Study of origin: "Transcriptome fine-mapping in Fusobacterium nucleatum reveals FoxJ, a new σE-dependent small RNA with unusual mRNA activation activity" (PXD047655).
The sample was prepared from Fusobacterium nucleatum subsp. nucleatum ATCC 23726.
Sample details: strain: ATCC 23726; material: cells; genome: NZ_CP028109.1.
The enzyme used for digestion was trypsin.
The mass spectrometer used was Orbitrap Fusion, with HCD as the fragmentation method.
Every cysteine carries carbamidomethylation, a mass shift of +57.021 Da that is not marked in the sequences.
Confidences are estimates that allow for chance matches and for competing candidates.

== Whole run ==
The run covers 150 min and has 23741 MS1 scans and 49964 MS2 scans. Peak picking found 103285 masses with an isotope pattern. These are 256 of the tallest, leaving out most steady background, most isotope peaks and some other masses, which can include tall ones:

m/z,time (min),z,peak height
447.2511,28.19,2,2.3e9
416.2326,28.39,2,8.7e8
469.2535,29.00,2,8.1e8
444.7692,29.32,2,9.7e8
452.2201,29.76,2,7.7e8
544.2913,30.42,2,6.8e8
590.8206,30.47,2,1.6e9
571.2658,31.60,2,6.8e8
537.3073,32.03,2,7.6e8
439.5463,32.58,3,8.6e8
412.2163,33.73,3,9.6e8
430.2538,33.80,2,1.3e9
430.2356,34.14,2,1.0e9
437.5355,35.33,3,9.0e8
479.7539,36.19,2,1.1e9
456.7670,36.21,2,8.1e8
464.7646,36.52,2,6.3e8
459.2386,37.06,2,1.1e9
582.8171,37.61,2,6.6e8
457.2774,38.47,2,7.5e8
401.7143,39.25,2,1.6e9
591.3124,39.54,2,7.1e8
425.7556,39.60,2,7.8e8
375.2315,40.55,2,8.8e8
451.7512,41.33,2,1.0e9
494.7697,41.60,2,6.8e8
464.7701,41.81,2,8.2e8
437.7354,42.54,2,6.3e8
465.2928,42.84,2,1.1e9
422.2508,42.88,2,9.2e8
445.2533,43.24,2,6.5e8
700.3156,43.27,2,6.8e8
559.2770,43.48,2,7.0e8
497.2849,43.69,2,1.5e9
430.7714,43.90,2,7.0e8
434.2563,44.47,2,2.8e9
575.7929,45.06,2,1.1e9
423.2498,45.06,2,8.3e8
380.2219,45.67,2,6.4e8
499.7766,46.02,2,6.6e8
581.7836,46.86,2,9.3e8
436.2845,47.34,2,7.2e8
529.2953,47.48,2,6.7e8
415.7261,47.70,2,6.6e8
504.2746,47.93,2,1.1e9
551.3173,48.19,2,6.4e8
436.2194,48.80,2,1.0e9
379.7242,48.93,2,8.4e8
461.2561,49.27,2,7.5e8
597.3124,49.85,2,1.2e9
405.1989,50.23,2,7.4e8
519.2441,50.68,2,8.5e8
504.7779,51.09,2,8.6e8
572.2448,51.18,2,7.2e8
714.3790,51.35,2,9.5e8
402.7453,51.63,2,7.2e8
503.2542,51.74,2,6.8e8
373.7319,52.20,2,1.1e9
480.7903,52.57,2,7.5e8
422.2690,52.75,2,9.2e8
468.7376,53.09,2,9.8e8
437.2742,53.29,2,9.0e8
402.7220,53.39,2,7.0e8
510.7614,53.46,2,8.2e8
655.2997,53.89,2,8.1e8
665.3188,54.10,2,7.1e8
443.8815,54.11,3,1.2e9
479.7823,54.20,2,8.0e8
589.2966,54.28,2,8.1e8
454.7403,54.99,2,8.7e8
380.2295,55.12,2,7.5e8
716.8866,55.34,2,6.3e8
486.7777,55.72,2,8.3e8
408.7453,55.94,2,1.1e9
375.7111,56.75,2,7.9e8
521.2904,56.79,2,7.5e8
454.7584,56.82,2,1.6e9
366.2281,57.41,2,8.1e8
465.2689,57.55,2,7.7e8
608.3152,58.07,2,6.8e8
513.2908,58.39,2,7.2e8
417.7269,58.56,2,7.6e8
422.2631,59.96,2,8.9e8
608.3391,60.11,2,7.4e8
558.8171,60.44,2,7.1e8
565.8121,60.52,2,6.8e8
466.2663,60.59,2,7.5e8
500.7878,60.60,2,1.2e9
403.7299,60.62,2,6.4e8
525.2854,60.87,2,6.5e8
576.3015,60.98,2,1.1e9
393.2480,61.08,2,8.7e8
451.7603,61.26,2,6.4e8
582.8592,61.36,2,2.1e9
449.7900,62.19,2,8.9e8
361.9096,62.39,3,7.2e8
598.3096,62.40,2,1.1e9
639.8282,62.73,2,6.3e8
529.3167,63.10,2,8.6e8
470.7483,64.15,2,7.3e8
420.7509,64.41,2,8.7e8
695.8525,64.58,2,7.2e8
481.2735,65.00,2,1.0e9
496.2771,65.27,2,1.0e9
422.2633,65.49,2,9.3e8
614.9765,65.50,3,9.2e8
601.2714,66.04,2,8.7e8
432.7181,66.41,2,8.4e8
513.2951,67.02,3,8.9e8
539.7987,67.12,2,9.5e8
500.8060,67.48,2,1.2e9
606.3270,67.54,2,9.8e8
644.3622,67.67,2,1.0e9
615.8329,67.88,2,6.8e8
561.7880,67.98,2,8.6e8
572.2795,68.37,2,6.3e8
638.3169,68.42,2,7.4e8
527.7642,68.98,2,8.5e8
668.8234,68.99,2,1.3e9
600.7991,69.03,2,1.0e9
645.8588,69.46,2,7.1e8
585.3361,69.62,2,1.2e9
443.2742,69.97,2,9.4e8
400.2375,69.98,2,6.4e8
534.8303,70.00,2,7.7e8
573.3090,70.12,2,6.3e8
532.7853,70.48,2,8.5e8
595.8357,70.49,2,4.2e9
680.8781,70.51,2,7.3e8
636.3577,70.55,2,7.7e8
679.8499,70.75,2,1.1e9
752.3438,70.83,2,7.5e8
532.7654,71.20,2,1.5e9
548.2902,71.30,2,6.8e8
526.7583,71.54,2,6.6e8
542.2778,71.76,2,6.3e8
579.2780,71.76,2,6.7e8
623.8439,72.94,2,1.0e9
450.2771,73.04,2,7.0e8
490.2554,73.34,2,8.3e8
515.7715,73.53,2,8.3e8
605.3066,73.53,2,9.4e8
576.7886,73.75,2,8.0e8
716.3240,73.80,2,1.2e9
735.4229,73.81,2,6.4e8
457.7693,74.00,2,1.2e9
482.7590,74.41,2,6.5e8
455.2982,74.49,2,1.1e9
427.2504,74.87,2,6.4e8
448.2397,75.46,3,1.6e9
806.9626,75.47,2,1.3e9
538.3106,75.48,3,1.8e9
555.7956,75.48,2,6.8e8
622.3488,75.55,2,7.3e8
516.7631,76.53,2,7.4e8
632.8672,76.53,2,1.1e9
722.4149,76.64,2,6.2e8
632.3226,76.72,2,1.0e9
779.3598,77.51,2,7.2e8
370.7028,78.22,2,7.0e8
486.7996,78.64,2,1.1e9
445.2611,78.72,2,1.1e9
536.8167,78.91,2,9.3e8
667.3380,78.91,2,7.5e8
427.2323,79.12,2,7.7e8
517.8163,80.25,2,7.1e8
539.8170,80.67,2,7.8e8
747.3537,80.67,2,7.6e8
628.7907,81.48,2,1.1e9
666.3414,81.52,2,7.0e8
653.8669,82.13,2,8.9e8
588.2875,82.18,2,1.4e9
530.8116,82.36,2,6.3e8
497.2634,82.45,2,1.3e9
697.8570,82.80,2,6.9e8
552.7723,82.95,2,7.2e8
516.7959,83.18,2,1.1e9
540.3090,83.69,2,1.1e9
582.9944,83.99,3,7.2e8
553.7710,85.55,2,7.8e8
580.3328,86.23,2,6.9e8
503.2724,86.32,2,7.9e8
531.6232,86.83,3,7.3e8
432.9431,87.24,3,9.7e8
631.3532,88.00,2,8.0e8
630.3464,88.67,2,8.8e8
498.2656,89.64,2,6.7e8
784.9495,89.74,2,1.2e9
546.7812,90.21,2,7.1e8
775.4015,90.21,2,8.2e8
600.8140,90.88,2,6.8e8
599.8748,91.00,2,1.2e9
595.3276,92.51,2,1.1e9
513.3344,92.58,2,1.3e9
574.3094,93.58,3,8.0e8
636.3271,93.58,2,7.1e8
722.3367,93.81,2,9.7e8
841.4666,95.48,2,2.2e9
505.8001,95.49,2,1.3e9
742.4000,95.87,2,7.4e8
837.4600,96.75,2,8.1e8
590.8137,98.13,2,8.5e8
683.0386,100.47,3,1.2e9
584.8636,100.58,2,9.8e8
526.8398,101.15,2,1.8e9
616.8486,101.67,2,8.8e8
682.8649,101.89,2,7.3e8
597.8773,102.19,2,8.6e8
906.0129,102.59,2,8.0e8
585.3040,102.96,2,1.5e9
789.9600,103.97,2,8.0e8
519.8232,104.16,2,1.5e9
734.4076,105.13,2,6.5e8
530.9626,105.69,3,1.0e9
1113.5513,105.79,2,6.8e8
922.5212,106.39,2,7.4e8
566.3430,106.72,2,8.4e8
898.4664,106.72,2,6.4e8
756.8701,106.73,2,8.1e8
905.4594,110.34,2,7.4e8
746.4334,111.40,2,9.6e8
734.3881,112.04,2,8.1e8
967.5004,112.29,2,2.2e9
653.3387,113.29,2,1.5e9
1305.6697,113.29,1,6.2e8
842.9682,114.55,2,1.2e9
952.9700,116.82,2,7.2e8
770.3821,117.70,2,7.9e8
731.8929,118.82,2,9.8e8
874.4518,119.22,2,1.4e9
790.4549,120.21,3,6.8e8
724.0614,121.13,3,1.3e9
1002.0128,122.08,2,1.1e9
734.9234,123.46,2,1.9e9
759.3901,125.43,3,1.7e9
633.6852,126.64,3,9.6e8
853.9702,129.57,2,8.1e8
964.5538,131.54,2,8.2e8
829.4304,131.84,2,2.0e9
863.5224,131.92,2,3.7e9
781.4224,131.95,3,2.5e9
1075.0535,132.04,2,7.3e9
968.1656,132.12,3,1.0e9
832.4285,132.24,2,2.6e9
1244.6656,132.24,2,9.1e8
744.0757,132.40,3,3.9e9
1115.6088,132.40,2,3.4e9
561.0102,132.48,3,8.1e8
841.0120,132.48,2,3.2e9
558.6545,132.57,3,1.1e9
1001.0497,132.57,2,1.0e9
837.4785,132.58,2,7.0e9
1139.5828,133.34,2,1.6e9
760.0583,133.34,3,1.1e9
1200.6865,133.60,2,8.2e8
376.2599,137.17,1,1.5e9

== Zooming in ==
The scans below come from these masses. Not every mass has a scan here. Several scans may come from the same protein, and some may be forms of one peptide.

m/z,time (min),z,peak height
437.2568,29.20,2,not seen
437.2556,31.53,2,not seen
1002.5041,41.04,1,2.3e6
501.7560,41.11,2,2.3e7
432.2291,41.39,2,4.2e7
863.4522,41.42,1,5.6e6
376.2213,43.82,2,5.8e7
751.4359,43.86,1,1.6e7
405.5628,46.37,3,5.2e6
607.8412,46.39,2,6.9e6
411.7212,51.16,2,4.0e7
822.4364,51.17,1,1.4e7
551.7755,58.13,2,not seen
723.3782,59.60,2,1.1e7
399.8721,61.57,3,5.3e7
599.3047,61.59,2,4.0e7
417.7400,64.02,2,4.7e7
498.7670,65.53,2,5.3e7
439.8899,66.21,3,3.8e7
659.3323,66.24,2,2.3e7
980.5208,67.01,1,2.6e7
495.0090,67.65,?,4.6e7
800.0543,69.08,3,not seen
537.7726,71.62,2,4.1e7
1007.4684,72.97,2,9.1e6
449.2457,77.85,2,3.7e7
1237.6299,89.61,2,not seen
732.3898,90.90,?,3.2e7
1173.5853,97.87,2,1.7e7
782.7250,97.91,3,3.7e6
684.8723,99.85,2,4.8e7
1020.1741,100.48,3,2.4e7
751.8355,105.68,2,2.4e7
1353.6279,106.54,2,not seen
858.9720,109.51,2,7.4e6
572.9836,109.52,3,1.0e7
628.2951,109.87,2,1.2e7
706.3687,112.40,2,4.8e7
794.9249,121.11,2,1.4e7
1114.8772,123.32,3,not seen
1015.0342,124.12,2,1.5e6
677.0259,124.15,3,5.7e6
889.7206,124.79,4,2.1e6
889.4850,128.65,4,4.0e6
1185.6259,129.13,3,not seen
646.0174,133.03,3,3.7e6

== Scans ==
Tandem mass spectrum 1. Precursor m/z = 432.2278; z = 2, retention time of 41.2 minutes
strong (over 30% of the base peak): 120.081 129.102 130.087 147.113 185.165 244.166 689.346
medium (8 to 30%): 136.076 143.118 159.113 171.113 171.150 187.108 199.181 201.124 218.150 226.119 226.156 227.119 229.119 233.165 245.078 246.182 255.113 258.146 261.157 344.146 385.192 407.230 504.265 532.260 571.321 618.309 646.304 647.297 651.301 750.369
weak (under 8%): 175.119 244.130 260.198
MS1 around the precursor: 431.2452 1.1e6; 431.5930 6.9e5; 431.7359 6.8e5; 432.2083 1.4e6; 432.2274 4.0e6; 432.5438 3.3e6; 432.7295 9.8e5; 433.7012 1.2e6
Peak labels:
m/z 129.102: y1-H2O
m/z 244.166: y2
m/z 147.113: y1
m/z 130.087: y1-NH3
m/z 185.165: a2
m/z 136.076: imm. Y
m/z 226.156: y2-H2O
m/z 344.146: internal VED
m/z 407.230: y3
m/z 651.301: y5
m/z 750.369: y6
Peptide matches:
1. IVEDYPK, probability 90%

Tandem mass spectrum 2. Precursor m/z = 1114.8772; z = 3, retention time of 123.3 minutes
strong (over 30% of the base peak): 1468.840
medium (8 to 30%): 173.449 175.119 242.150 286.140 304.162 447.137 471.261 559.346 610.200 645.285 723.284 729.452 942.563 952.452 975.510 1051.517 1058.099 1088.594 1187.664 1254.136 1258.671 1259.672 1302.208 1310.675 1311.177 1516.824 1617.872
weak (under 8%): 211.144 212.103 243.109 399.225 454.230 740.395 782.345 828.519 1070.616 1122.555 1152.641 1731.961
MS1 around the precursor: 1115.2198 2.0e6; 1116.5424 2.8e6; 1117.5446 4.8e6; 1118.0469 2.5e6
Peak labels:
m/z 242.150: internal AVA
m/z 1311.177: y24(2+) 13C
m/z 286.140: internal ADV
m/z 304.162: y2
m/z 645.285: y5
m/z 610.200: b5
m/z 723.284: b6
m/z 1310.675: y24(2+)
m/z 952.452: y8
m/z 1254.136: y23(2+)
m/z 447.137: b4
m/z 1051.517: y9
m/z 175.119: y1
m/z 782.345: y6
m/z 1122.555: y10
m/z 399.225: internal LADV
Peptide matches:
1. DSDEYIIIATSRPETMLADVAVAVHPEDER, probability 90%

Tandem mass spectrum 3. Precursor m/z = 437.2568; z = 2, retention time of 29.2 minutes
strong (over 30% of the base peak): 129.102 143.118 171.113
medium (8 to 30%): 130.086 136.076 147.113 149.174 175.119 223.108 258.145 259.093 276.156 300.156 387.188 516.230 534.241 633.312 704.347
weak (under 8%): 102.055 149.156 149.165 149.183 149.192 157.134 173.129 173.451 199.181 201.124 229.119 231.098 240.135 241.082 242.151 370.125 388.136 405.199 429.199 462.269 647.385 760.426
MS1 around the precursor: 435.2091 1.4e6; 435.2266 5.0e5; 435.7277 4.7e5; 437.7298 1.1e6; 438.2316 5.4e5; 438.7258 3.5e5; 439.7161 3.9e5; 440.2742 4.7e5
Peak labels:
m/z 129.102: y1-H2O
m/z 147.113: y1
m/z 130.086: y1-NH3
m/z 102.055: imm. E
m/z 429.199: b4
m/z 157.134: a2
m/z 760.426: y7
Peptide matches:
1. LAEDGLKK, probability 90%
Probably mixed in: AVAVEEEK/2 at m/z 437.73, with b2 171.113, b3 242.151, y2 276.156, y3 405.199, y4 534.241, y5 633.312, y6 704.347

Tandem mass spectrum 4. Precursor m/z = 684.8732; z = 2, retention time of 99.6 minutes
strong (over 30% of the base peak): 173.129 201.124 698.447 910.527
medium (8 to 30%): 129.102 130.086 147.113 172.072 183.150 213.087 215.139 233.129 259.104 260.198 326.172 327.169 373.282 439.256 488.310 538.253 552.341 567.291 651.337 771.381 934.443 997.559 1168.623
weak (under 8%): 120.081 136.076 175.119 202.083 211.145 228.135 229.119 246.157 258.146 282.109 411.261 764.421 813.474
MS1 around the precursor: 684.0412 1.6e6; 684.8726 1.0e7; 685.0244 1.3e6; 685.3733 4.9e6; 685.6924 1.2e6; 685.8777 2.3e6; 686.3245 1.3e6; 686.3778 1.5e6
Peak labels:
m/z 173.129: a2
m/z 698.447: y6
m/z 910.527: y8
m/z 201.124: b2
m/z 326.172: internal DPL
m/z 439.256: internal PLDL
m/z 147.113: y1
m/z 538.253: internal PDPLD
m/z 651.337: internal PDPLDL
m/z 129.102: y1-H2O
m/z 259.104: internal GNS
m/z 1168.623: y11
m/z 552.341: internal PLDLI
m/z 488.310: y4
m/z 130.086: y1-NH3
m/z 997.559: y9
m/z 373.282: y3
m/z 260.198: y2
m/z 172.072: internal GN
m/z 213.087: internal PD
m/z 183.150: internal PL-CO
m/z 258.146: b3
m/z 211.145: internal PL
m/z 813.474: y7
m/z 229.119: internal LD
m/z 202.083: internal NS
Peptide matches:
1. SLGNSPDPLDLIK, probability 99%

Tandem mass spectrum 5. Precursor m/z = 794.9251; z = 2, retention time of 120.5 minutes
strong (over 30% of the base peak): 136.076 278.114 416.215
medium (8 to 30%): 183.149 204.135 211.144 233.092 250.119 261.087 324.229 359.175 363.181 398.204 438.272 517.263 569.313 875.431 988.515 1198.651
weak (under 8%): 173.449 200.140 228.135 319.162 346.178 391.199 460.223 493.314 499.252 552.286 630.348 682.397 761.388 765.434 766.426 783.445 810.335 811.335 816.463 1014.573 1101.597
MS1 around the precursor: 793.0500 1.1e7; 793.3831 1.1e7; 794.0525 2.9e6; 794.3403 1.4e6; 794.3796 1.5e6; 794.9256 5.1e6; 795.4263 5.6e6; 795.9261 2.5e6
Peak labels:
m/z 278.114: b2
m/z 416.215: y4
m/z 136.076: imm. Y
m/z 183.149: internal LP-CO
m/z 211.144: internal LP
m/z 517.263: y5
m/z 261.087: b2-NH3
m/z 1198.651: y11
m/z 204.135: y2
m/z 875.431: y8
m/z 988.515: y9
m/z 324.229: internal LPI
m/z 438.272: internal NLPI
m/z 569.313: internal PIINM
m/z 250.119: a2
m/z 359.175: internal INM
m/z 398.204: y4-H2O
m/z 346.178: internal MLT
m/z 630.348: y6
m/z 682.397: internal PIINML
m/z 319.162: y3
m/z 460.223: internal NMLT
m/z 761.388: y7
m/z 391.199: b3
m/z 228.135: internal NL
m/z 1101.597: y10
m/z 499.252: y5-H2O
m/z 200.140: internal NL-CO
Peptide matches:
1. YNLPIINMLTPDGK, probability 99%

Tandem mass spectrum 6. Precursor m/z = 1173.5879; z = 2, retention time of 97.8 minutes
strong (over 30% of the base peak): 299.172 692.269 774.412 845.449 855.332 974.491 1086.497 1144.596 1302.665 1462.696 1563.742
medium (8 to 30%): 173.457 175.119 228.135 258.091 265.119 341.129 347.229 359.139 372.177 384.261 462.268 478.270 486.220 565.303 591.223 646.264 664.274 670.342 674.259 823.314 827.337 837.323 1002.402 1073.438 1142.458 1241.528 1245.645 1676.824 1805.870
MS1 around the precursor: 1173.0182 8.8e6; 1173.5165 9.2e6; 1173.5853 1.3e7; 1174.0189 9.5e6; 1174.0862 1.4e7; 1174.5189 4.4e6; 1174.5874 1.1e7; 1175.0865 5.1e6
Peak labels:
m/z 774.412: y7
m/z 845.449: y8
m/z 1302.665: y13
m/z 1144.596: y11
m/z 1563.742: y15
m/z 299.172: b3
m/z 1462.696: y14
m/z 974.491: y9
m/z 1245.645: y12
m/z 1676.824: y16
m/z 462.268: y4
m/z 228.135: internal NL
m/z 175.119: y1
m/z 670.342: b6
m/z 372.177: internal LEE
m/z 1805.870: y17
m/z 486.220: internal NLEE
Peptide matches:
1. LANLEELTCGTGLEAPSQSSLR, probability 99%

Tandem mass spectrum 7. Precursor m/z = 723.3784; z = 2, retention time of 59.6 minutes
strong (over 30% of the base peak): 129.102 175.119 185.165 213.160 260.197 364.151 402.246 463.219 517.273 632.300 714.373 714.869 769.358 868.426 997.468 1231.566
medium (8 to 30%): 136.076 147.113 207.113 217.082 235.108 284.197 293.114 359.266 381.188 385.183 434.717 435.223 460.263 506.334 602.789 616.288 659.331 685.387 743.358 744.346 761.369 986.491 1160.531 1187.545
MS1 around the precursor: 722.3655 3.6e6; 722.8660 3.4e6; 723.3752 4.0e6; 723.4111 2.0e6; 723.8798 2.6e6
Peak labels:
m/z 175.119: y1
m/z 714.869: p-NH3(2+)
m/z 714.373: p-H2O(2+)
m/z 460.263: y3
m/z 685.387: b7
m/z 761.369: y5
m/z 1187.545: y10-NH3
m/z 659.331: y11(2+)
m/z 602.789: y10(2+)
m/z 744.346: y5-NH3
m/z 743.358: y5-H2O
m/z 986.491: b9
Peptide matches:
1. KLGASLDWDRER, probability 90%

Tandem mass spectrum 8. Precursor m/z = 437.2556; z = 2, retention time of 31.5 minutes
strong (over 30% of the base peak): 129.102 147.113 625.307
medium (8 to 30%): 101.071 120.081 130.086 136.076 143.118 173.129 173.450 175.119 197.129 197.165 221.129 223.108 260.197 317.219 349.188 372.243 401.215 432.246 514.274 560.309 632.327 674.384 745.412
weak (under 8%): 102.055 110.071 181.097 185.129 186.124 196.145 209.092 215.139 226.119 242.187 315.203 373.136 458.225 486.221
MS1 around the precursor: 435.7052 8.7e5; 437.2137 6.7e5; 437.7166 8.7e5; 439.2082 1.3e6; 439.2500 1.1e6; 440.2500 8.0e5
Peak labels:
m/z 129.102: y1-H2O
m/z 147.113: y1
m/z 130.086: y1-NH3
m/z 632.327: y6
m/z 745.412: y7
m/z 317.219: y3
m/z 260.197: y2
m/z 432.246: y4
m/z 373.136: internal AEDG
m/z 242.187: b2
m/z 102.055: imm. E
Peptide matches:
1. KLAEDGLK, probability 99%

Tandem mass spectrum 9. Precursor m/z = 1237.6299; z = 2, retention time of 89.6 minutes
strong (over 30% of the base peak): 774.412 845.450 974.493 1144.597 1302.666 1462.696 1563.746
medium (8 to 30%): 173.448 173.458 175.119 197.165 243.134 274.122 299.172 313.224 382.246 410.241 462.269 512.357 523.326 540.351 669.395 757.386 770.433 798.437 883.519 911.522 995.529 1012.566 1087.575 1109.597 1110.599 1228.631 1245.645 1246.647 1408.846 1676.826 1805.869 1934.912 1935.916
Relative to scan 6, this peptide measures about 128.08 Da heavier. Shared peaks include scan 6's y9, y11, y12, y13, y14, y15, y16 and y17. Moved by the same mass: scan 6's b6 to 798.437 (b7 here).
Peak labels:
m/z 774.412: y7
m/z 845.450: y8
m/z 1462.696: y14
m/z 1563.746: y15
m/z 1302.666: y13
m/z 1144.597: y11
m/z 974.493: y9
m/z 175.119: y1
m/z 410.241: b4-NH3
m/z 1676.826: y16
m/z 1935.916: y18 13C
m/z 798.437: b7
m/z 299.172: internal LAN
m/z 1805.869: y17
m/z 462.269: y4
m/z 512.357: a5
m/z 669.395: b6
m/z 911.522: b8
m/z 1246.647: y12 13C
m/z 540.351: b5
m/z 1245.645: y12
m/z 1934.912: y18
m/z 757.386: y7-NH3
m/z 1087.575: y10
m/z 1012.566: b9
m/z 313.224: b3
m/z 523.326: b5-NH3
m/z 1228.631: p-H2O(2+)
m/z 243.134: internal LE
Peptide matches:
1. KLANLEELTCGTGLEAPSQSSLR, probability 99%

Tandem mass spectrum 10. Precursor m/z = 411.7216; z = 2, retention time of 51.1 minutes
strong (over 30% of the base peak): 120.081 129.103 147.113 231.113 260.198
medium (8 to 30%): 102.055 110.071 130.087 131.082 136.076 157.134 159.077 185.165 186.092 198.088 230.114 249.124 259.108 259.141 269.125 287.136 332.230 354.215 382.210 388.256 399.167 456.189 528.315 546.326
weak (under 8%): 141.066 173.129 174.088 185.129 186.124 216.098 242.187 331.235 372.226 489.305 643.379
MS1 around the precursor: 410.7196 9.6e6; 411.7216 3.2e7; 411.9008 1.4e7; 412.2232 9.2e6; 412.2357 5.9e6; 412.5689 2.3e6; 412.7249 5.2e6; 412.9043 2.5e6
Peak labels:
m/z 120.081: imm. F
m/z 147.113: y1
m/z 129.103: y1-H2O
m/z 260.198: y2
m/z 546.326: y6
m/z 130.087: y1-NH3
m/z 388.256: y4
m/z 249.124: a2
m/z 259.108: b2-H2O
m/z 287.136: internal GTGA
m/z 198.088: internal GTG-H2O
m/z 157.134: internal AL-CO
m/z 131.082: internal GT-CO
m/z 159.077: internal GT
m/z 230.114: internal TGA
m/z 102.055: a1
m/z 528.315: y6-H2O
m/z 489.305: y5
m/z 331.235: y3
m/z 216.098: internal GTG
m/z 185.129: internal AL
m/z 141.066: internal GT-H2O
m/z 242.187: y2-H2O
Peptide matches:
1. EFGTGALK, probability 99%

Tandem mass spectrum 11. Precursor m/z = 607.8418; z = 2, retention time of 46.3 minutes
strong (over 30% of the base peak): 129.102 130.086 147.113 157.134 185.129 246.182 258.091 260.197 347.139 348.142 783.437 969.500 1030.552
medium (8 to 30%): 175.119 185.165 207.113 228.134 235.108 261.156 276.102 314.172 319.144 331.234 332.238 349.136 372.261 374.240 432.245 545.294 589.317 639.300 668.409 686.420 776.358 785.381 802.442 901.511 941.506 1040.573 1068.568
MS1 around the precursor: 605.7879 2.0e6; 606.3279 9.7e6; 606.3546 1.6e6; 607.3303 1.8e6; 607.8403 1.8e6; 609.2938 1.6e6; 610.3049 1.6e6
Peak labels:
m/z 147.113: y1
m/z 129.102: y1-H2O
m/z 157.134: a2
m/z 969.500: b9
m/z 130.086: y1-NH3
m/z 246.182: y2
m/z 185.129: b2
m/z 783.437: b7
m/z 1030.552: y9
m/z 941.506: a9
m/z 1040.573: a10
m/z 901.511: y8
m/z 314.172: b3
m/z 802.442: y7
m/z 432.245: y4
m/z 1068.568: b10
m/z 668.409: b6
Peptide matches:
1. ALEVVRN[+0.9840]GEVK, probability 99%

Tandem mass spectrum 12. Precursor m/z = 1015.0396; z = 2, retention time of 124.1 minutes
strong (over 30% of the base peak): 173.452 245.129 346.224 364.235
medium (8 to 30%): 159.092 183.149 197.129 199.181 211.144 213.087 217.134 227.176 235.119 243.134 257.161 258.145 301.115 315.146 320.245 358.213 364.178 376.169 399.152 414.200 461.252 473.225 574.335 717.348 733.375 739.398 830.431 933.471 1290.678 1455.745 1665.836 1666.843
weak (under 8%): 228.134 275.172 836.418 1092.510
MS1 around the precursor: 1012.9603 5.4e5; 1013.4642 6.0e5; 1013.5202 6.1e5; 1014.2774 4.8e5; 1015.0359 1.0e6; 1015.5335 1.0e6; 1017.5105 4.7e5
Peak labels:
m/z 364.235: b3
m/z 245.129: internal PF
m/z 346.224: b3-H2O
m/z 159.092: imm. W
m/z 717.348: internal PFITEE
m/z 258.145: y2-NH3
m/z 1290.678: y10
m/z 461.252: y3
m/z 235.119: internal HP
m/z 217.134: internal PF-CO
m/z 376.169: internal PFM
m/z 358.213: internal PFI
m/z 257.161: y2-H2O
m/z 739.398: b6
m/z 315.146: internal WQ
m/z 1666.843: y13 13C
m/z 199.181: a2
m/z 933.471: y7
m/z 1455.745: b12
m/z 243.134: internal EI
m/z 574.335: y4
m/z 227.176: b2
m/z 1665.836: y13
m/z 473.225: internal PFMP
m/z 733.375: internal PFMPFI
m/z 275.172: y2
Peptide matches:
1. LLHPFMPFITEEIWQK, probability 90%

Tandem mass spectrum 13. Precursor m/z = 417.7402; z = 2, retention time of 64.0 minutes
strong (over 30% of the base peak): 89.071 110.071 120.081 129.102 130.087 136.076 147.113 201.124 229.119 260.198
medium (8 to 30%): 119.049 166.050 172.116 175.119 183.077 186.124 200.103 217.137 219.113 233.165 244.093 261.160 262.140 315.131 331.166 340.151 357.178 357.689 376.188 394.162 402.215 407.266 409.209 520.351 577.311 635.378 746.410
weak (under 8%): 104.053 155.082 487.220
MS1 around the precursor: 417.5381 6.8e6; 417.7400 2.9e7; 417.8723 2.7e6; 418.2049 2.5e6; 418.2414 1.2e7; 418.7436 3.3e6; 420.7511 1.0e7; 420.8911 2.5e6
Peak labels:
m/z 120.081: imm. F
m/z 147.113: y1
m/z 260.198: y2
m/z 129.102: y1-H2O
m/z 130.087: y1-NH3
m/z 183.077: b2-NH3
m/z 376.188: internal DLF
m/z 407.266: y3
m/z 200.103: b2
m/z 635.378: y5
m/z 520.351: y4
m/z 357.178: internal QDL
m/z 315.131: b3
m/z 746.410: y6-NH3
Peptide matches:
1. AQDLFIK, probability 99%

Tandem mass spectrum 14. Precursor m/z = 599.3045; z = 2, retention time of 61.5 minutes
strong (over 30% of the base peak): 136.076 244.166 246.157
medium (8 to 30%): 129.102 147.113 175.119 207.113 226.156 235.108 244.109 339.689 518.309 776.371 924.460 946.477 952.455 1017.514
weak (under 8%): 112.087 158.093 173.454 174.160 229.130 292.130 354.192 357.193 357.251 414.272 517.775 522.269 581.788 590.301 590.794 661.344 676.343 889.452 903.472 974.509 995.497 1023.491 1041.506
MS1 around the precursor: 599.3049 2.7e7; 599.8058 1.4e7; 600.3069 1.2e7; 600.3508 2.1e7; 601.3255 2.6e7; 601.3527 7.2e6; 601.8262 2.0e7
Peak labels:
m/z 136.076: imm. Y
m/z 246.157: y2
m/z 207.113: a2
m/z 339.689: y5(2+)
m/z 952.455: b8
m/z 175.119: y1
m/z 946.477: y8-NH3
m/z 924.460: a8
m/z 1017.514: y9-NH3
m/z 235.108: b2
m/z 776.371: y6-NH3
m/z 292.130: b3
m/z 522.269: y4
m/z 661.344: y5-NH3
m/z 590.794: p-NH3(2+)
m/z 1023.491: b9
m/z 517.775: y9(2+)
m/z 357.193: y3-H2O
m/z 158.093: y1-NH3
m/z 995.497: a9
m/z 676.343: b6
m/z 590.301: p-H2O(2+)
m/z 112.087: imm. R-NH3
m/z 229.130: y2-NH3
m/z 889.452: y7-NH3
Peptide matches:
1. YAGLDRFEAR, probability 99%

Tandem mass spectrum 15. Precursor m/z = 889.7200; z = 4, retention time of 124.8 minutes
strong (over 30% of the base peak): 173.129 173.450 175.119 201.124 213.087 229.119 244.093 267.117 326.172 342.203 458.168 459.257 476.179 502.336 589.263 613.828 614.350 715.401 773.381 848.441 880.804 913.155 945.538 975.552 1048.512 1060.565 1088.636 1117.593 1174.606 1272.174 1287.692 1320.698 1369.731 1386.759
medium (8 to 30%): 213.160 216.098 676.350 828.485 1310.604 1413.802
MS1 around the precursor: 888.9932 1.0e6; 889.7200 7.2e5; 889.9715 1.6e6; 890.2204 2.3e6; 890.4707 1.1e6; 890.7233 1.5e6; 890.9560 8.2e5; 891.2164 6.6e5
Peak labels:
m/z 945.538: y8
m/z 201.124: internal SI
m/z 880.804: y24(3+)
m/z 1287.692: y11
m/z 913.155: y25(3+)
m/z 1174.606: y10
m/z 1060.565: y9
m/z 244.093: b2
m/z 502.336: y4
m/z 1272.174: y23(2+)
m/z 476.179: b4-H2O
m/z 1320.698: y24(2+)
m/z 1369.731: y12-NH3
m/z 1386.759: y12
m/z 173.129: internal SI-CO
m/z 175.119: y1
m/z 589.263: b5-H2O
m/z 213.160: internal IV
m/z 216.098: a2
Peptide matches:
1. ENYSIVIPPPNVTGILHMGHVLNN[+0.9840]SIQDTLIR, probability 90%

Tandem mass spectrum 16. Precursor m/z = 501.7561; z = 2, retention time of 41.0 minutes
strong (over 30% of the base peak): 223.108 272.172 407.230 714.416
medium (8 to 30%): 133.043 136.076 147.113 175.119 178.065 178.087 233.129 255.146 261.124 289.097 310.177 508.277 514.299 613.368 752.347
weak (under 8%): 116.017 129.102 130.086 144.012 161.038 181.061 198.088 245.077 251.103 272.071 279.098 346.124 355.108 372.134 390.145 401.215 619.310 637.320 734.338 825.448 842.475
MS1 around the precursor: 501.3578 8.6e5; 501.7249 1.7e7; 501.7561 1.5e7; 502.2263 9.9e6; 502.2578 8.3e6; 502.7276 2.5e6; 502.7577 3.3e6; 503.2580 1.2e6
Peak labels:
m/z 272.172: y2
m/z 714.416: y6
m/z 514.299: y4
m/z 613.368: y5
m/z 133.043: a1
m/z 255.146: y2-NH3
m/z 289.097: b2
m/z 175.119: y1
m/z 825.448: y7-NH3
m/z 372.134: b3-H2O
m/z 272.071: b2-NH3
m/z 401.215: y3
m/z 390.145: b3
m/z 842.475: y7
Peptide matches:
1. CQTVIEPR, probability 99%
Probably mixed in: SYDETPYK/2 at m/z 501.73, with y1 147.113, b2 251.103, y2 310.177, y3 407.230, y4 508.277, y5 637.320, y6 752.347

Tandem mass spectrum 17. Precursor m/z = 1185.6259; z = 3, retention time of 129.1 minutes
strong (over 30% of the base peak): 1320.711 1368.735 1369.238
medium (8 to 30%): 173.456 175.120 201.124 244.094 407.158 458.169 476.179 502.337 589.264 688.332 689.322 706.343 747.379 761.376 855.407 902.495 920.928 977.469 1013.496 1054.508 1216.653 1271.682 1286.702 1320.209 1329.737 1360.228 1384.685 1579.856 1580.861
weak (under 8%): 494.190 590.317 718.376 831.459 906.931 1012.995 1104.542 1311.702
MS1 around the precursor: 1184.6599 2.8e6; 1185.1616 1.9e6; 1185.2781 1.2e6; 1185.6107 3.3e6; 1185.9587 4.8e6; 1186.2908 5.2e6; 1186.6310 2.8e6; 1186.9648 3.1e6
Compared with scan 15, the neutral mass is about 1.00 Da lighter. Shared peaks include scan 15's b2, y1 and y4. Shifted by that mass, divided by the ion's charge: scan 15's y11 to 1286.702, y23(2+) to 1271.682, y24(2+) to 1320.209.
Peak labels:
m/z 1369.238: y25(2+) 13C
m/z 1368.735: y25(2+)
m/z 1320.711: y24(2+) 13C
m/z 1320.209: y24(2+)
m/z 502.337: y4
m/z 589.264: b5-H2O
m/z 476.179: b4-H2O
m/z 244.094: b2
m/z 1360.228: y25-NH3(2+)
m/z 1271.682: y23(2+)
m/z 689.322: b6-NH3
m/z 1286.702: y11
m/z 1580.861: y14 13C
m/z 706.343: b6
m/z 1579.856: y14
m/z 175.120: y1
m/z 688.332: b6-H2O
m/z 407.158: b3
m/z 1311.702: y24-NH3(2+)
m/z 494.190: b4
Peptide matches:
1. ENYSIVIPPPNVTGILHMGHVLNNSIQDTLIR, probability 90%

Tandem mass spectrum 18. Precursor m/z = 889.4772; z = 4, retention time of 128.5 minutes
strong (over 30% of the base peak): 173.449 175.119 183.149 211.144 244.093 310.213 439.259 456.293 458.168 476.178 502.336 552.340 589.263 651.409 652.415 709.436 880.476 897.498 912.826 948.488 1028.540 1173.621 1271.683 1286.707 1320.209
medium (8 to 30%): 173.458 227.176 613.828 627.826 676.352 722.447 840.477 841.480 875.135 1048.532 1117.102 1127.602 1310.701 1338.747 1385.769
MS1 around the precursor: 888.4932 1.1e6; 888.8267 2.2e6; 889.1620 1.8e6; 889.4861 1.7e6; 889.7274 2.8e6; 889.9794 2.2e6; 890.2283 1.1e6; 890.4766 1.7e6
Same neutral mass as scan 17, in a different charge state. The peaks in common include scan 17's b2, y1, y4, y11, y23(2+) and y24(2+).
Peak labels:
m/z 1286.707: y11
m/z 880.476: y24(3+)
m/z 1320.209: y24(2+)
m/z 912.826: y25(3+)
m/z 244.093: b2
m/z 1271.683: y23(2+)
m/z 502.336: y4
m/z 476.178: b4-H2O
m/z 1173.621: y10
m/z 175.119: y1
m/z 589.263: b5-H2O
m/z 310.213: internal VIP
m/z 841.480: y7-NH3
m/z 1385.769: y12
m/z 1127.602: b31(3+)
Peptide matches:
1. ENYSIVIPPPNVTGILHMGHVLNNSIQDTLIR, probability 90%

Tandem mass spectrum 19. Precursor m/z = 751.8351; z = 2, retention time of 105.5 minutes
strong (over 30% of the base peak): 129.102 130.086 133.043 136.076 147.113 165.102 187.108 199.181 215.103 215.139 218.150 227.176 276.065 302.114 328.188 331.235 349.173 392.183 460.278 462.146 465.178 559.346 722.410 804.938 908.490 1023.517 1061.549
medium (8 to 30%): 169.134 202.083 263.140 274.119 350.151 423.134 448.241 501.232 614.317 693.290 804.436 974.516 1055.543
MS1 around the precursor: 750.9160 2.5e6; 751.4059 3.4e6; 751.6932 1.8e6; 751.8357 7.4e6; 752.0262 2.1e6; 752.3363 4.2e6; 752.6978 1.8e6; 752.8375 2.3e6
Peak labels:
m/z 136.076: imm. Y
m/z 218.150: y2
m/z 460.278: y4
m/z 147.113: y1
m/z 722.410: y6
m/z 559.346: y5
m/z 302.114: b3-H2O
m/z 331.235: y3
m/z 129.102: y1-H2O
m/z 465.178: internal DWY
m/z 1023.517: y8
m/z 392.183: internal YVE
m/z 908.490: y7
m/z 462.146: b4-H2O
m/z 130.086: y1-NH3
m/z 133.043: imm. C(cam)
m/z 423.134: internal DFC
Peptide matches:
1. GDFCDWYVEIAK, probability 99%

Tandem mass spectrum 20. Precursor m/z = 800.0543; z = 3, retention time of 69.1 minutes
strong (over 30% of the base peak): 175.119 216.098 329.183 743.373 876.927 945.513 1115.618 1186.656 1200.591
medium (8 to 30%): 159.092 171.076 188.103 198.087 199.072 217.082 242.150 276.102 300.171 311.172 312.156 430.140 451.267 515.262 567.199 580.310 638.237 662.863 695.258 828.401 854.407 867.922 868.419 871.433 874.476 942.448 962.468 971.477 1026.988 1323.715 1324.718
Peak labels:
m/z 876.927: y16(2+)
m/z 1115.618: y10
m/z 216.098: b2
m/z 175.119: y1
m/z 1186.656: y11
m/z 945.513: y8
m/z 329.183: b3
m/z 311.172: b3-H2O
m/z 198.087: b2-H2O
m/z 942.448: y17(2+)
m/z 638.237: internal PGCDHA
m/z 868.419: y16-NH3(2+)
m/z 159.092: imm. W
m/z 188.103: a2
m/z 1324.718: y12 13C
m/z 312.156: b3-NH3
m/z 199.072: b2-NH3
m/z 874.476: y7
m/z 1323.715: y12
m/z 430.140: internal PGCD
m/z 567.199: internal PGCDH
m/z 300.171: internal LW
m/z 828.401: y15(2+)
m/z 515.262: b4
m/z 867.922: y16-H2O(2+)
m/z 242.150: internal AGI
Peptide matches:
1. NTLWMPGCDHAGIATQNKVER, probability 99%

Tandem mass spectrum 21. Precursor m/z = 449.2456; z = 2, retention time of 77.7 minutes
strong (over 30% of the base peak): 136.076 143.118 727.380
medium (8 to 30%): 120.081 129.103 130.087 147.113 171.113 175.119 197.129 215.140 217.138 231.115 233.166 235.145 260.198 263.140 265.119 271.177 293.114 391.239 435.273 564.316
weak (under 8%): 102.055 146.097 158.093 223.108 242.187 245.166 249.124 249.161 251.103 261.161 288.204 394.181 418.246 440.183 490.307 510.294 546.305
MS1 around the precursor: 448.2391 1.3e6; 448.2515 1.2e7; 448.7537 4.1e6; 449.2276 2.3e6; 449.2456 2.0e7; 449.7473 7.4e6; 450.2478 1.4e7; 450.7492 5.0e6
Peak labels:
m/z 136.076: imm. Y
m/z 143.118: a2
m/z 727.380: y5
m/z 435.273: y3
m/z 175.119: y1
m/z 564.316: y4
m/z 293.114: internal YE
m/z 263.140: internal VY
m/z 235.145: internal VY-CO
m/z 265.119: internal YE-CO
m/z 120.081: imm. F
m/z 171.113: b2
m/z 271.177: y2-NH3
m/z 233.166: internal FL-CO
m/z 440.183: internal YEF
m/z 418.246: y3-NH3
m/z 261.161: internal FL
m/z 158.093: y1-NH3
m/z 546.305: y4-H2O
m/z 288.204: y2
m/z 102.055: imm. E
Peptide matches:
1. AVYEFLR, probability 99%

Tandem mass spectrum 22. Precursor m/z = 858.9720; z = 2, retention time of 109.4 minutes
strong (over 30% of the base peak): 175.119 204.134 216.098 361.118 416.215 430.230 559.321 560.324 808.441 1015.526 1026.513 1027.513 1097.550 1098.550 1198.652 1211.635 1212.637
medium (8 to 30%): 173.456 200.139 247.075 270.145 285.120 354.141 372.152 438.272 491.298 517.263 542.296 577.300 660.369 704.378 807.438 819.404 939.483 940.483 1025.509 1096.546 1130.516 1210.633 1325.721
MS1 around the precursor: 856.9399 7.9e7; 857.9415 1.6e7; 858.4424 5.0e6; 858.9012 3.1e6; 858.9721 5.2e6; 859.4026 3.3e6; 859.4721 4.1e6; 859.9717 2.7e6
Against scan 5, the neutral mass is about 128.09 Da heavier. The peaks in common include that scan's y2, y4, y5 and y11.
Peak labels:
m/z 416.215: y4
m/z 204.134: y2
m/z 1198.652: y11
m/z 542.296: y10-H2O(2+)
m/z 517.263: y5
m/z 704.378: y13-H2O(2+)
Peptide matches:
1. KYNLPIINMLTPDGK, probability 90%
Probably mixed in: MDNILGFGYEFPEGK/2 at m/z 858.90, with b2 247.075, b3 361.118, y4 430.230, y5 577.300, y10 1130.516

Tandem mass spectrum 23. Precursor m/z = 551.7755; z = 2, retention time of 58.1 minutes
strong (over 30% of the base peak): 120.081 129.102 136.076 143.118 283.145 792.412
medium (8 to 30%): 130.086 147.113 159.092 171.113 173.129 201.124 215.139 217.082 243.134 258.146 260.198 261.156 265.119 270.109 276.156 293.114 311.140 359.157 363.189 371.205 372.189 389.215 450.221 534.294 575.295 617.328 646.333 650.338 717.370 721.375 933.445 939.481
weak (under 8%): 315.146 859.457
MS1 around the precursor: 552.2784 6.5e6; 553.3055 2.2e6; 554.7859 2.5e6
Peak labels:
m/z 136.076: imm. Y
m/z 283.145: a2
m/z 120.081: imm. F
m/z 792.412: y8
m/z 129.102: y1-H2O
m/z 147.113: y1
m/z 311.140: b2
m/z 450.221: y4
m/z 721.375: y7
m/z 650.338: y6
m/z 363.189: y3
m/z 130.086: y1-NH3
m/z 258.146: y2-H2O
m/z 939.481: y9
m/z 276.156: y2
m/z 217.082: internal SE
m/z 173.129: internal SL-CO
m/z 201.124: internal SL
Peptide matches:
1. YFAASLSSEK, probability 99%

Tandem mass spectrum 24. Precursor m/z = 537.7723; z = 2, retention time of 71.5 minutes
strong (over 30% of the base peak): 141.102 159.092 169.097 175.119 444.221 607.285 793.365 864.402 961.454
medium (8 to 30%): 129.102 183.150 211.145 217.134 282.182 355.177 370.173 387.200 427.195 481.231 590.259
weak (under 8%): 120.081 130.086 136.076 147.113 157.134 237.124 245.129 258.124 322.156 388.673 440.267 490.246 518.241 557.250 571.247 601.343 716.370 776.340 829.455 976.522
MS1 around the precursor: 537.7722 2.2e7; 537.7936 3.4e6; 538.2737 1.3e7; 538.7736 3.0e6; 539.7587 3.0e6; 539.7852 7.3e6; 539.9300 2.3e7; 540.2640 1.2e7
Peak labels:
m/z 864.402: y7
m/z 793.365: y6
m/z 607.285: y5
m/z 444.221: y4
m/z 169.097: internal PA
m/z 961.454: y8
m/z 141.102: internal PA-CO
m/z 159.092: imm. W
m/z 175.119: y1
m/z 355.177: internal PAW
m/z 481.231: y8(2+)
m/z 211.145: b2
m/z 183.150: a2
m/z 427.195: y4-NH3
m/z 387.200: y3
m/z 370.173: y3-NH3
m/z 590.259: y5-NH3
m/z 282.182: b3
m/z 388.673: y6-NH3(2+)
m/z 258.124: internal AW
m/z 136.076: imm. Y
m/z 518.241: internal PAWY
m/z 776.340: y6-NH3
Peptide matches:
1. IPAWYGPDR, probability 99%

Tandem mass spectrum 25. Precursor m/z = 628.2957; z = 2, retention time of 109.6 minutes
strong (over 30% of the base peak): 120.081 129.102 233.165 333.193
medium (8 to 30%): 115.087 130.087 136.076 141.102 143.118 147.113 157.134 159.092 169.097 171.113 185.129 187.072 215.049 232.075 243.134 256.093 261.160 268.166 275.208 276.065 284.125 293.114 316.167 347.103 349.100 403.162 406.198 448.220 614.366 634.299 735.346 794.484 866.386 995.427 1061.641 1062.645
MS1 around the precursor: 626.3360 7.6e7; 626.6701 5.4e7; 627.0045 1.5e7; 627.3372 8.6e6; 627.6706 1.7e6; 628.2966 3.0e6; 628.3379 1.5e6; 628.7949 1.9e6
Peak labels:
m/z 120.081: imm. F
m/z 233.165: a2
m/z 333.193: y2
m/z 129.102: y1-H2O
m/z 147.113: y1
m/z 261.160: b2
m/z 403.162: internal TWD
m/z 159.092: imm. W
m/z 448.220: y3
m/z 995.427: y7
m/z 735.346: y5
m/z 866.386: y6
m/z 634.299: y4
m/z 243.134: internal LE
m/z 130.087: y1-NH3
m/z 316.167: y2-NH3
Peptide matches:
1. FLEMTWDWK, probability 50%
2. FIEMTWDWK, probability 50%

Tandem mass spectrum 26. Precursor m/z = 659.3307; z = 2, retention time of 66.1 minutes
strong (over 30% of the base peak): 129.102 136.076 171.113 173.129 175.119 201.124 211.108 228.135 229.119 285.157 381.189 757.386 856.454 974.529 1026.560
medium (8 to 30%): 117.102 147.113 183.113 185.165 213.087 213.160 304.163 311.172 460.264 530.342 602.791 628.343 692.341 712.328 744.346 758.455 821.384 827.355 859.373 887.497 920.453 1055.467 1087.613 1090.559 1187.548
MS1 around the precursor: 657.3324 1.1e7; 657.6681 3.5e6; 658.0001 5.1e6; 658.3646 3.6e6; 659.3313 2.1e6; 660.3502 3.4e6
Relative to scan 7, the neutral mass is about 128.10 Da lighter. Shared peaks include that scan's y1, y3 and y10(2+).
Peak labels:
m/z 381.189: y5(2+)
m/z 175.119: y1
m/z 171.113: b2
m/z 859.373: y6-NH3
m/z 460.264: y3
m/z 744.346: y5-NH3
m/z 602.791: y10(2+)
m/z 1187.548: y10-NH3
m/z 311.172: b4-H2O
m/z 304.163: y2
Peptide matches:
1. LGASLDWDRER, probability 99%
Probably mixed in: EVLSEVENLKR/2 at m/z 658.37, with b2 229.119, y4 530.342, y6 758.455, y7 887.497, y8 974.529, y9 1087.613

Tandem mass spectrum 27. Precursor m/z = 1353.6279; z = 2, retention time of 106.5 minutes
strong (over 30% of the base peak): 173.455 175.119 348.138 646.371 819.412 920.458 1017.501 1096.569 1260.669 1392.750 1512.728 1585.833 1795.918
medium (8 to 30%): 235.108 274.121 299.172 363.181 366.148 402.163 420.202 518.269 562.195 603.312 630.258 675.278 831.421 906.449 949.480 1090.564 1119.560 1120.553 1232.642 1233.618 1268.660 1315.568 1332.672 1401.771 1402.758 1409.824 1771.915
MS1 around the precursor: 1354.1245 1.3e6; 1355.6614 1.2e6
Peak labels:
m/z 175.119: y1
m/z 646.371: y6
m/z 348.138: b3-H2O
m/z 949.480: y9
m/z 420.202: y4
m/z 1332.672: y12
m/z 235.108: b2
m/z 366.148: b3
m/z 363.181: y3
Peptide matches:
1. FSMIYNTSQGQDVHFSTDLLGMGR isolated at M+2, probability 60%
2. FSMIYN[+0.9840]TSQGQDVHFSTDLLGMGR isolated at M+1, probability 15%
3. FSMIYNTSQGQ[+0.9840]DVHFSTDLLGMGR isolated at M+1, probability 5%
4. FSMIYNTSQ[+0.9840]GQDVHFSTDLLGMGR isolated at M+1, probability 5%

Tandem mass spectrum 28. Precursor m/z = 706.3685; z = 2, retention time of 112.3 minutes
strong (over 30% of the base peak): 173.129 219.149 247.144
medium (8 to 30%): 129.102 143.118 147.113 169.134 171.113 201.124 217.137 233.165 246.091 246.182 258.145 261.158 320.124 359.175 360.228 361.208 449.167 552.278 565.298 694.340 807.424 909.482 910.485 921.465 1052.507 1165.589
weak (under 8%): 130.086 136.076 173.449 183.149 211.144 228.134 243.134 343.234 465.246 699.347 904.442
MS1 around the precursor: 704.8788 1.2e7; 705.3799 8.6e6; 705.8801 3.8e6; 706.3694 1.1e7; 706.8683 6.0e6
Peak labels:
m/z 219.149: a2
m/z 247.144: b2
m/z 565.298: y5
m/z 1052.507: y9
m/z 246.182: y2
m/z 921.465: y8
m/z 694.340: y6
m/z 359.175: internal IMN
m/z 1165.589: y10
m/z 807.424: y7
m/z 147.113: y1
m/z 320.124: internal GFD
m/z 246.091: internal MN
m/z 129.102: y1-H2O
m/z 361.208: y3
m/z 360.228: b3
m/z 449.167: internal EGFD
m/z 243.134: internal LE
m/z 228.134: internal NL
m/z 130.086: y1-NH3
m/z 904.442: y8-NH3
Peptide matches:
1. FVIMNLEGFDVK, probability 99%
Probably mixed in: SLGLEPLFSGFNK/2 at m/z 704.88, with b2 201.124, b3 258.145, y2 261.158, y4 465.246, y5 552.278, y6 699.347, y8 909.482

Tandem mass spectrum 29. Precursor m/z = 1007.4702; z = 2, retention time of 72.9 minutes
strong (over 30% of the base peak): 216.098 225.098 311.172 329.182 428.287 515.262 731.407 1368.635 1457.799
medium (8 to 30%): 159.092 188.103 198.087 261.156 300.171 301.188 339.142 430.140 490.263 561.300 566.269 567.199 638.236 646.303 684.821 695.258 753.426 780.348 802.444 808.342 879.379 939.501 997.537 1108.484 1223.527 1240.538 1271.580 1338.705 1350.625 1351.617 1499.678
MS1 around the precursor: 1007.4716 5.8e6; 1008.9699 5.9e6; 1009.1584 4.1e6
Relative to scan 20, the neutral mass is about 384.22 Da lighter. The peaks in common include that scan's b2, b3 and b4. Shifted by that mass: scan 20's y7 to 490.263 (y4 here), y8 to 561.300 (y5 here), y10 to 731.407 (y7 here), y11 to 802.444 (y8 here), y12 to 939.501 (y9 here).
Peak labels:
m/z 1368.635: y13
m/z 329.182: b3
m/z 216.098: b2
m/z 311.172: b3-H2O
m/z 515.262: b4
m/z 731.407: y7
m/z 301.188: a3
m/z 684.821: y13(2+)
m/z 198.087: b2-H2O
m/z 939.501: y9
m/z 638.236: internal PGCDHA
m/z 159.092: imm. W
m/z 1499.678: y14
m/z 802.444: y8
m/z 1351.617: y13-NH3
m/z 300.171: internal LW
m/z 561.300: y5
m/z 261.156: y2
m/z 1350.625: y13-H2O
m/z 490.263: y4
m/z 430.140: internal PGCD
m/z 646.303: b5
m/z 188.103: a2
m/z 1271.580: y12
m/z 567.199: internal PGCDH
Peptide matches:
1. NTLWMPGCDHAGIATQNK, probability 99%

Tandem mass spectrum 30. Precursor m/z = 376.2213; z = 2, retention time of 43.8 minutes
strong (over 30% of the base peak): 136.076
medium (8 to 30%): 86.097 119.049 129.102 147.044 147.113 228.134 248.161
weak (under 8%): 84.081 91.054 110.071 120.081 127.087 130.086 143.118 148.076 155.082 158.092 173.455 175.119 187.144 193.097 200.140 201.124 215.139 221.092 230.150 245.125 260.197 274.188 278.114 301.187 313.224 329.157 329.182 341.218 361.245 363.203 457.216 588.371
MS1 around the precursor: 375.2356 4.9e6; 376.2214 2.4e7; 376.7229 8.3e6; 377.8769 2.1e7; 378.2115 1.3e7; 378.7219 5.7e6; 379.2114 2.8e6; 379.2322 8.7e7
Peak labels:
m/z 136.076: imm. Y
m/z 86.097: imm. L/I
m/z 248.161: y2
m/z 228.134: internal GGI
m/z 147.113: y1
m/z 129.102: y1-H2O
m/z 130.086: y1-NH3
m/z 361.245: y3
m/z 230.150: y2-H2O
m/z 215.139: internal IT
m/z 278.114: b3
m/z 84.081: imm. K-NH3
m/z 588.371: y6
m/z 221.092: b2
m/z 193.097: a2
m/z 187.144: internal IT-CO
m/z 341.218: internal GGII
Peptide matches:
1. YGGIITK, probability 99%

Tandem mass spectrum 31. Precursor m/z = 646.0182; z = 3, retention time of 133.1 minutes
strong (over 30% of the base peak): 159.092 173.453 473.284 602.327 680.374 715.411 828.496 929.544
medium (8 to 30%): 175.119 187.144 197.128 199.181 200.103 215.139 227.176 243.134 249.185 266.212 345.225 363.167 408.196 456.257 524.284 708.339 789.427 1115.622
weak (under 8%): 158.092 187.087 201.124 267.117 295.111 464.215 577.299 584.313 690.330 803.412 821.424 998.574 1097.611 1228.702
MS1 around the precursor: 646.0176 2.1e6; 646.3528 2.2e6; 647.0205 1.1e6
Peak labels:
m/z 715.411: y6
m/z 602.327: y5
m/z 159.092: imm. W
m/z 929.544: y8
m/z 828.496: y7
m/z 473.284: y4
m/z 680.374: y11(2+)
m/z 187.144: a2
m/z 175.119: y1
m/z 345.225: y3
m/z 215.139: b2
m/z 708.339: b6
m/z 199.181: internal IL-CO
m/z 1115.622: y9
m/z 227.176: internal IL
m/z 363.167: internal AQY
m/z 200.103: internal AQ
m/z 456.257: y4-NH3
m/z 197.128: b2-H2O
m/z 408.196: internal YML
m/z 243.134: internal LE
m/z 1097.611: y9-H2O
m/z 295.111: internal YM
m/z 690.330: b6-H2O
m/z 158.092: y1-NH3
m/z 267.117: internal YM-CO
m/z 577.299: b5
m/z 584.313: y5-H2O
m/z 464.215: internal TAQY
m/z 803.412: b7-H2O
m/z 821.424: b7
m/z 1228.702: y10
Peptide matches:
1. LTAQYMLWTILEQGLR, probability 99%

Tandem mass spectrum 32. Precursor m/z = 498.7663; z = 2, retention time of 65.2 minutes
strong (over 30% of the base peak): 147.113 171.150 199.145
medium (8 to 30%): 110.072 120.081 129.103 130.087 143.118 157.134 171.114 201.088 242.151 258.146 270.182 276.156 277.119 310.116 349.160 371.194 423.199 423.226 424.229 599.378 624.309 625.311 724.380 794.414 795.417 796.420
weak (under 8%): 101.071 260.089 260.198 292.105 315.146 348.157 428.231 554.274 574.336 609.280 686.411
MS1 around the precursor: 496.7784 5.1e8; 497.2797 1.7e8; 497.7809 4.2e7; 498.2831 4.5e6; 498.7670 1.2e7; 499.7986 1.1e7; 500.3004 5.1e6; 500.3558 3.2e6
Peak labels:
m/z 147.113: y1
m/z 310.116: b3
m/z 129.103: y1-H2O
m/z 110.072: imm. H
m/z 130.087: y1-NH3
m/z 423.199: b4
m/z 574.336: y4
m/z 260.198: y2
m/z 428.231: internal LWQ
m/z 292.105: b3-H2O
m/z 101.071: imm. Q
m/z 609.280: b5
Peptide matches:
1. DGHLWQIK, probability 99%

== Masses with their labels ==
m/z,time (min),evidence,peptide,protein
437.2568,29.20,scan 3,LAEDGLKK,valS
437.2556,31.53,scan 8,KLAEDGLK,valS
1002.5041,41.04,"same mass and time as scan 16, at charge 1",CQTVIEPR,valS
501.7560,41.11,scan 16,CQTVIEPR,valS
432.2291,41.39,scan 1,IVEDYPK,valS
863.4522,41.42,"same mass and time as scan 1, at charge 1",IVEDYPK,valS
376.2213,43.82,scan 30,YGGIITK,valS
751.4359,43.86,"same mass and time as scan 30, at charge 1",YGGIITK,valS
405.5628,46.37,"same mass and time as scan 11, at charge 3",ALEVVRN[+0.9840]GEVK,valS
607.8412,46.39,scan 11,ALEVVRN[+0.9840]GEVK,valS
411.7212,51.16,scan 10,EFGTGALK,valS
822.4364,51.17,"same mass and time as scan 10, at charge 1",EFGTGALK,valS
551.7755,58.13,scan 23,YFAASLSSEK,valS
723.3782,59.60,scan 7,KLGASLDWDRER,valS
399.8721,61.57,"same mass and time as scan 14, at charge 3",YAGLDRFEAR,valS
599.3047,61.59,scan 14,YAGLDRFEAR,valS
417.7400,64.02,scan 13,AQDLFIK,valS
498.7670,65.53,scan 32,DGHLWQIK,valS
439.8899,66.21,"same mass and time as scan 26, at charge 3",LGASLDWDRER,valS
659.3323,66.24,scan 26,LGASLDWDRER,valS
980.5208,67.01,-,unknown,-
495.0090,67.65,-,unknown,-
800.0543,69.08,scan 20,NTLWMPGCDHAGIATQNKVER,valS
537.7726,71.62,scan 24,IPAWYGPDR,valS
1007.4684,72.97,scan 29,NTLWMPGCDHAGIATQNK,valS
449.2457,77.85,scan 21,AVYEFLR,valS
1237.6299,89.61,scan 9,KLANLEELTCGTGLEAPSQSSLR,a variant or close relative of valS
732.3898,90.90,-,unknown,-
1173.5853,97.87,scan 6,LANLEELTCGTGLEAPSQSSLR,a variant or close relative of valS
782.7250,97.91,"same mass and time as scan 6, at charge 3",LANLEELTCGTGLEAPSQSSLR,a variant or close relative of valS
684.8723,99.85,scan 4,SLGNSPDPLDLIK,valS
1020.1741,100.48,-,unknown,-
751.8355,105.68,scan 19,GDFCDWYVEIAK,valS
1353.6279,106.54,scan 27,FSMIYNTSQGQDVHFSTDLLGMGR isolated at M+2 (uncertain),valS
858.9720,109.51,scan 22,KYNLPIINMLTPDGK,valS
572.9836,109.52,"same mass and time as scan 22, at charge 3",KYNLPIINMLTPDGK,valS
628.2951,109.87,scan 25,FLEMTWDWK (I or L uncertain),valS
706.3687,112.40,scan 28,FVIMNLEGFDVK,a variant or close relative of valS
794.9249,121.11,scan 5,YNLPIINMLTPDGK,valS
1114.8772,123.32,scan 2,DSDEYIIIATSRPETMLADVAVAVHPEDER,valS
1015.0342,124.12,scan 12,LLHPFMPFITEEIWQK,valS
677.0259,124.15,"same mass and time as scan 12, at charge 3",LLHPFMPFITEEIWQK,valS
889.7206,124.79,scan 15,ENYSIVIPPPNVTGILHMGHVLNN[+0.9840]SIQDTLIR,valS
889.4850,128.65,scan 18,ENYSIVIPPPNVTGILHMGHVLNNSIQDTLIR,valS
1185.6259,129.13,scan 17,ENYSIVIPPPNVTGILHMGHVLNNSIQDTLIR,valS
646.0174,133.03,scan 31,LTAQYMLWTILEQGLR,valS

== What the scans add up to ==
- Scans 1, 2, 3, 4, 5, 6, 7, 8, 9, 10, 11, 12, 13, 14, 15, 16, 17, 18, 19, 20, 21, 22, 23, 24, 25, 26, 27, 28, 29, 30, 31 and 32: 30 peptides of Valine--tRNA ligase (valS, Q8RHK3) or of its close relatives.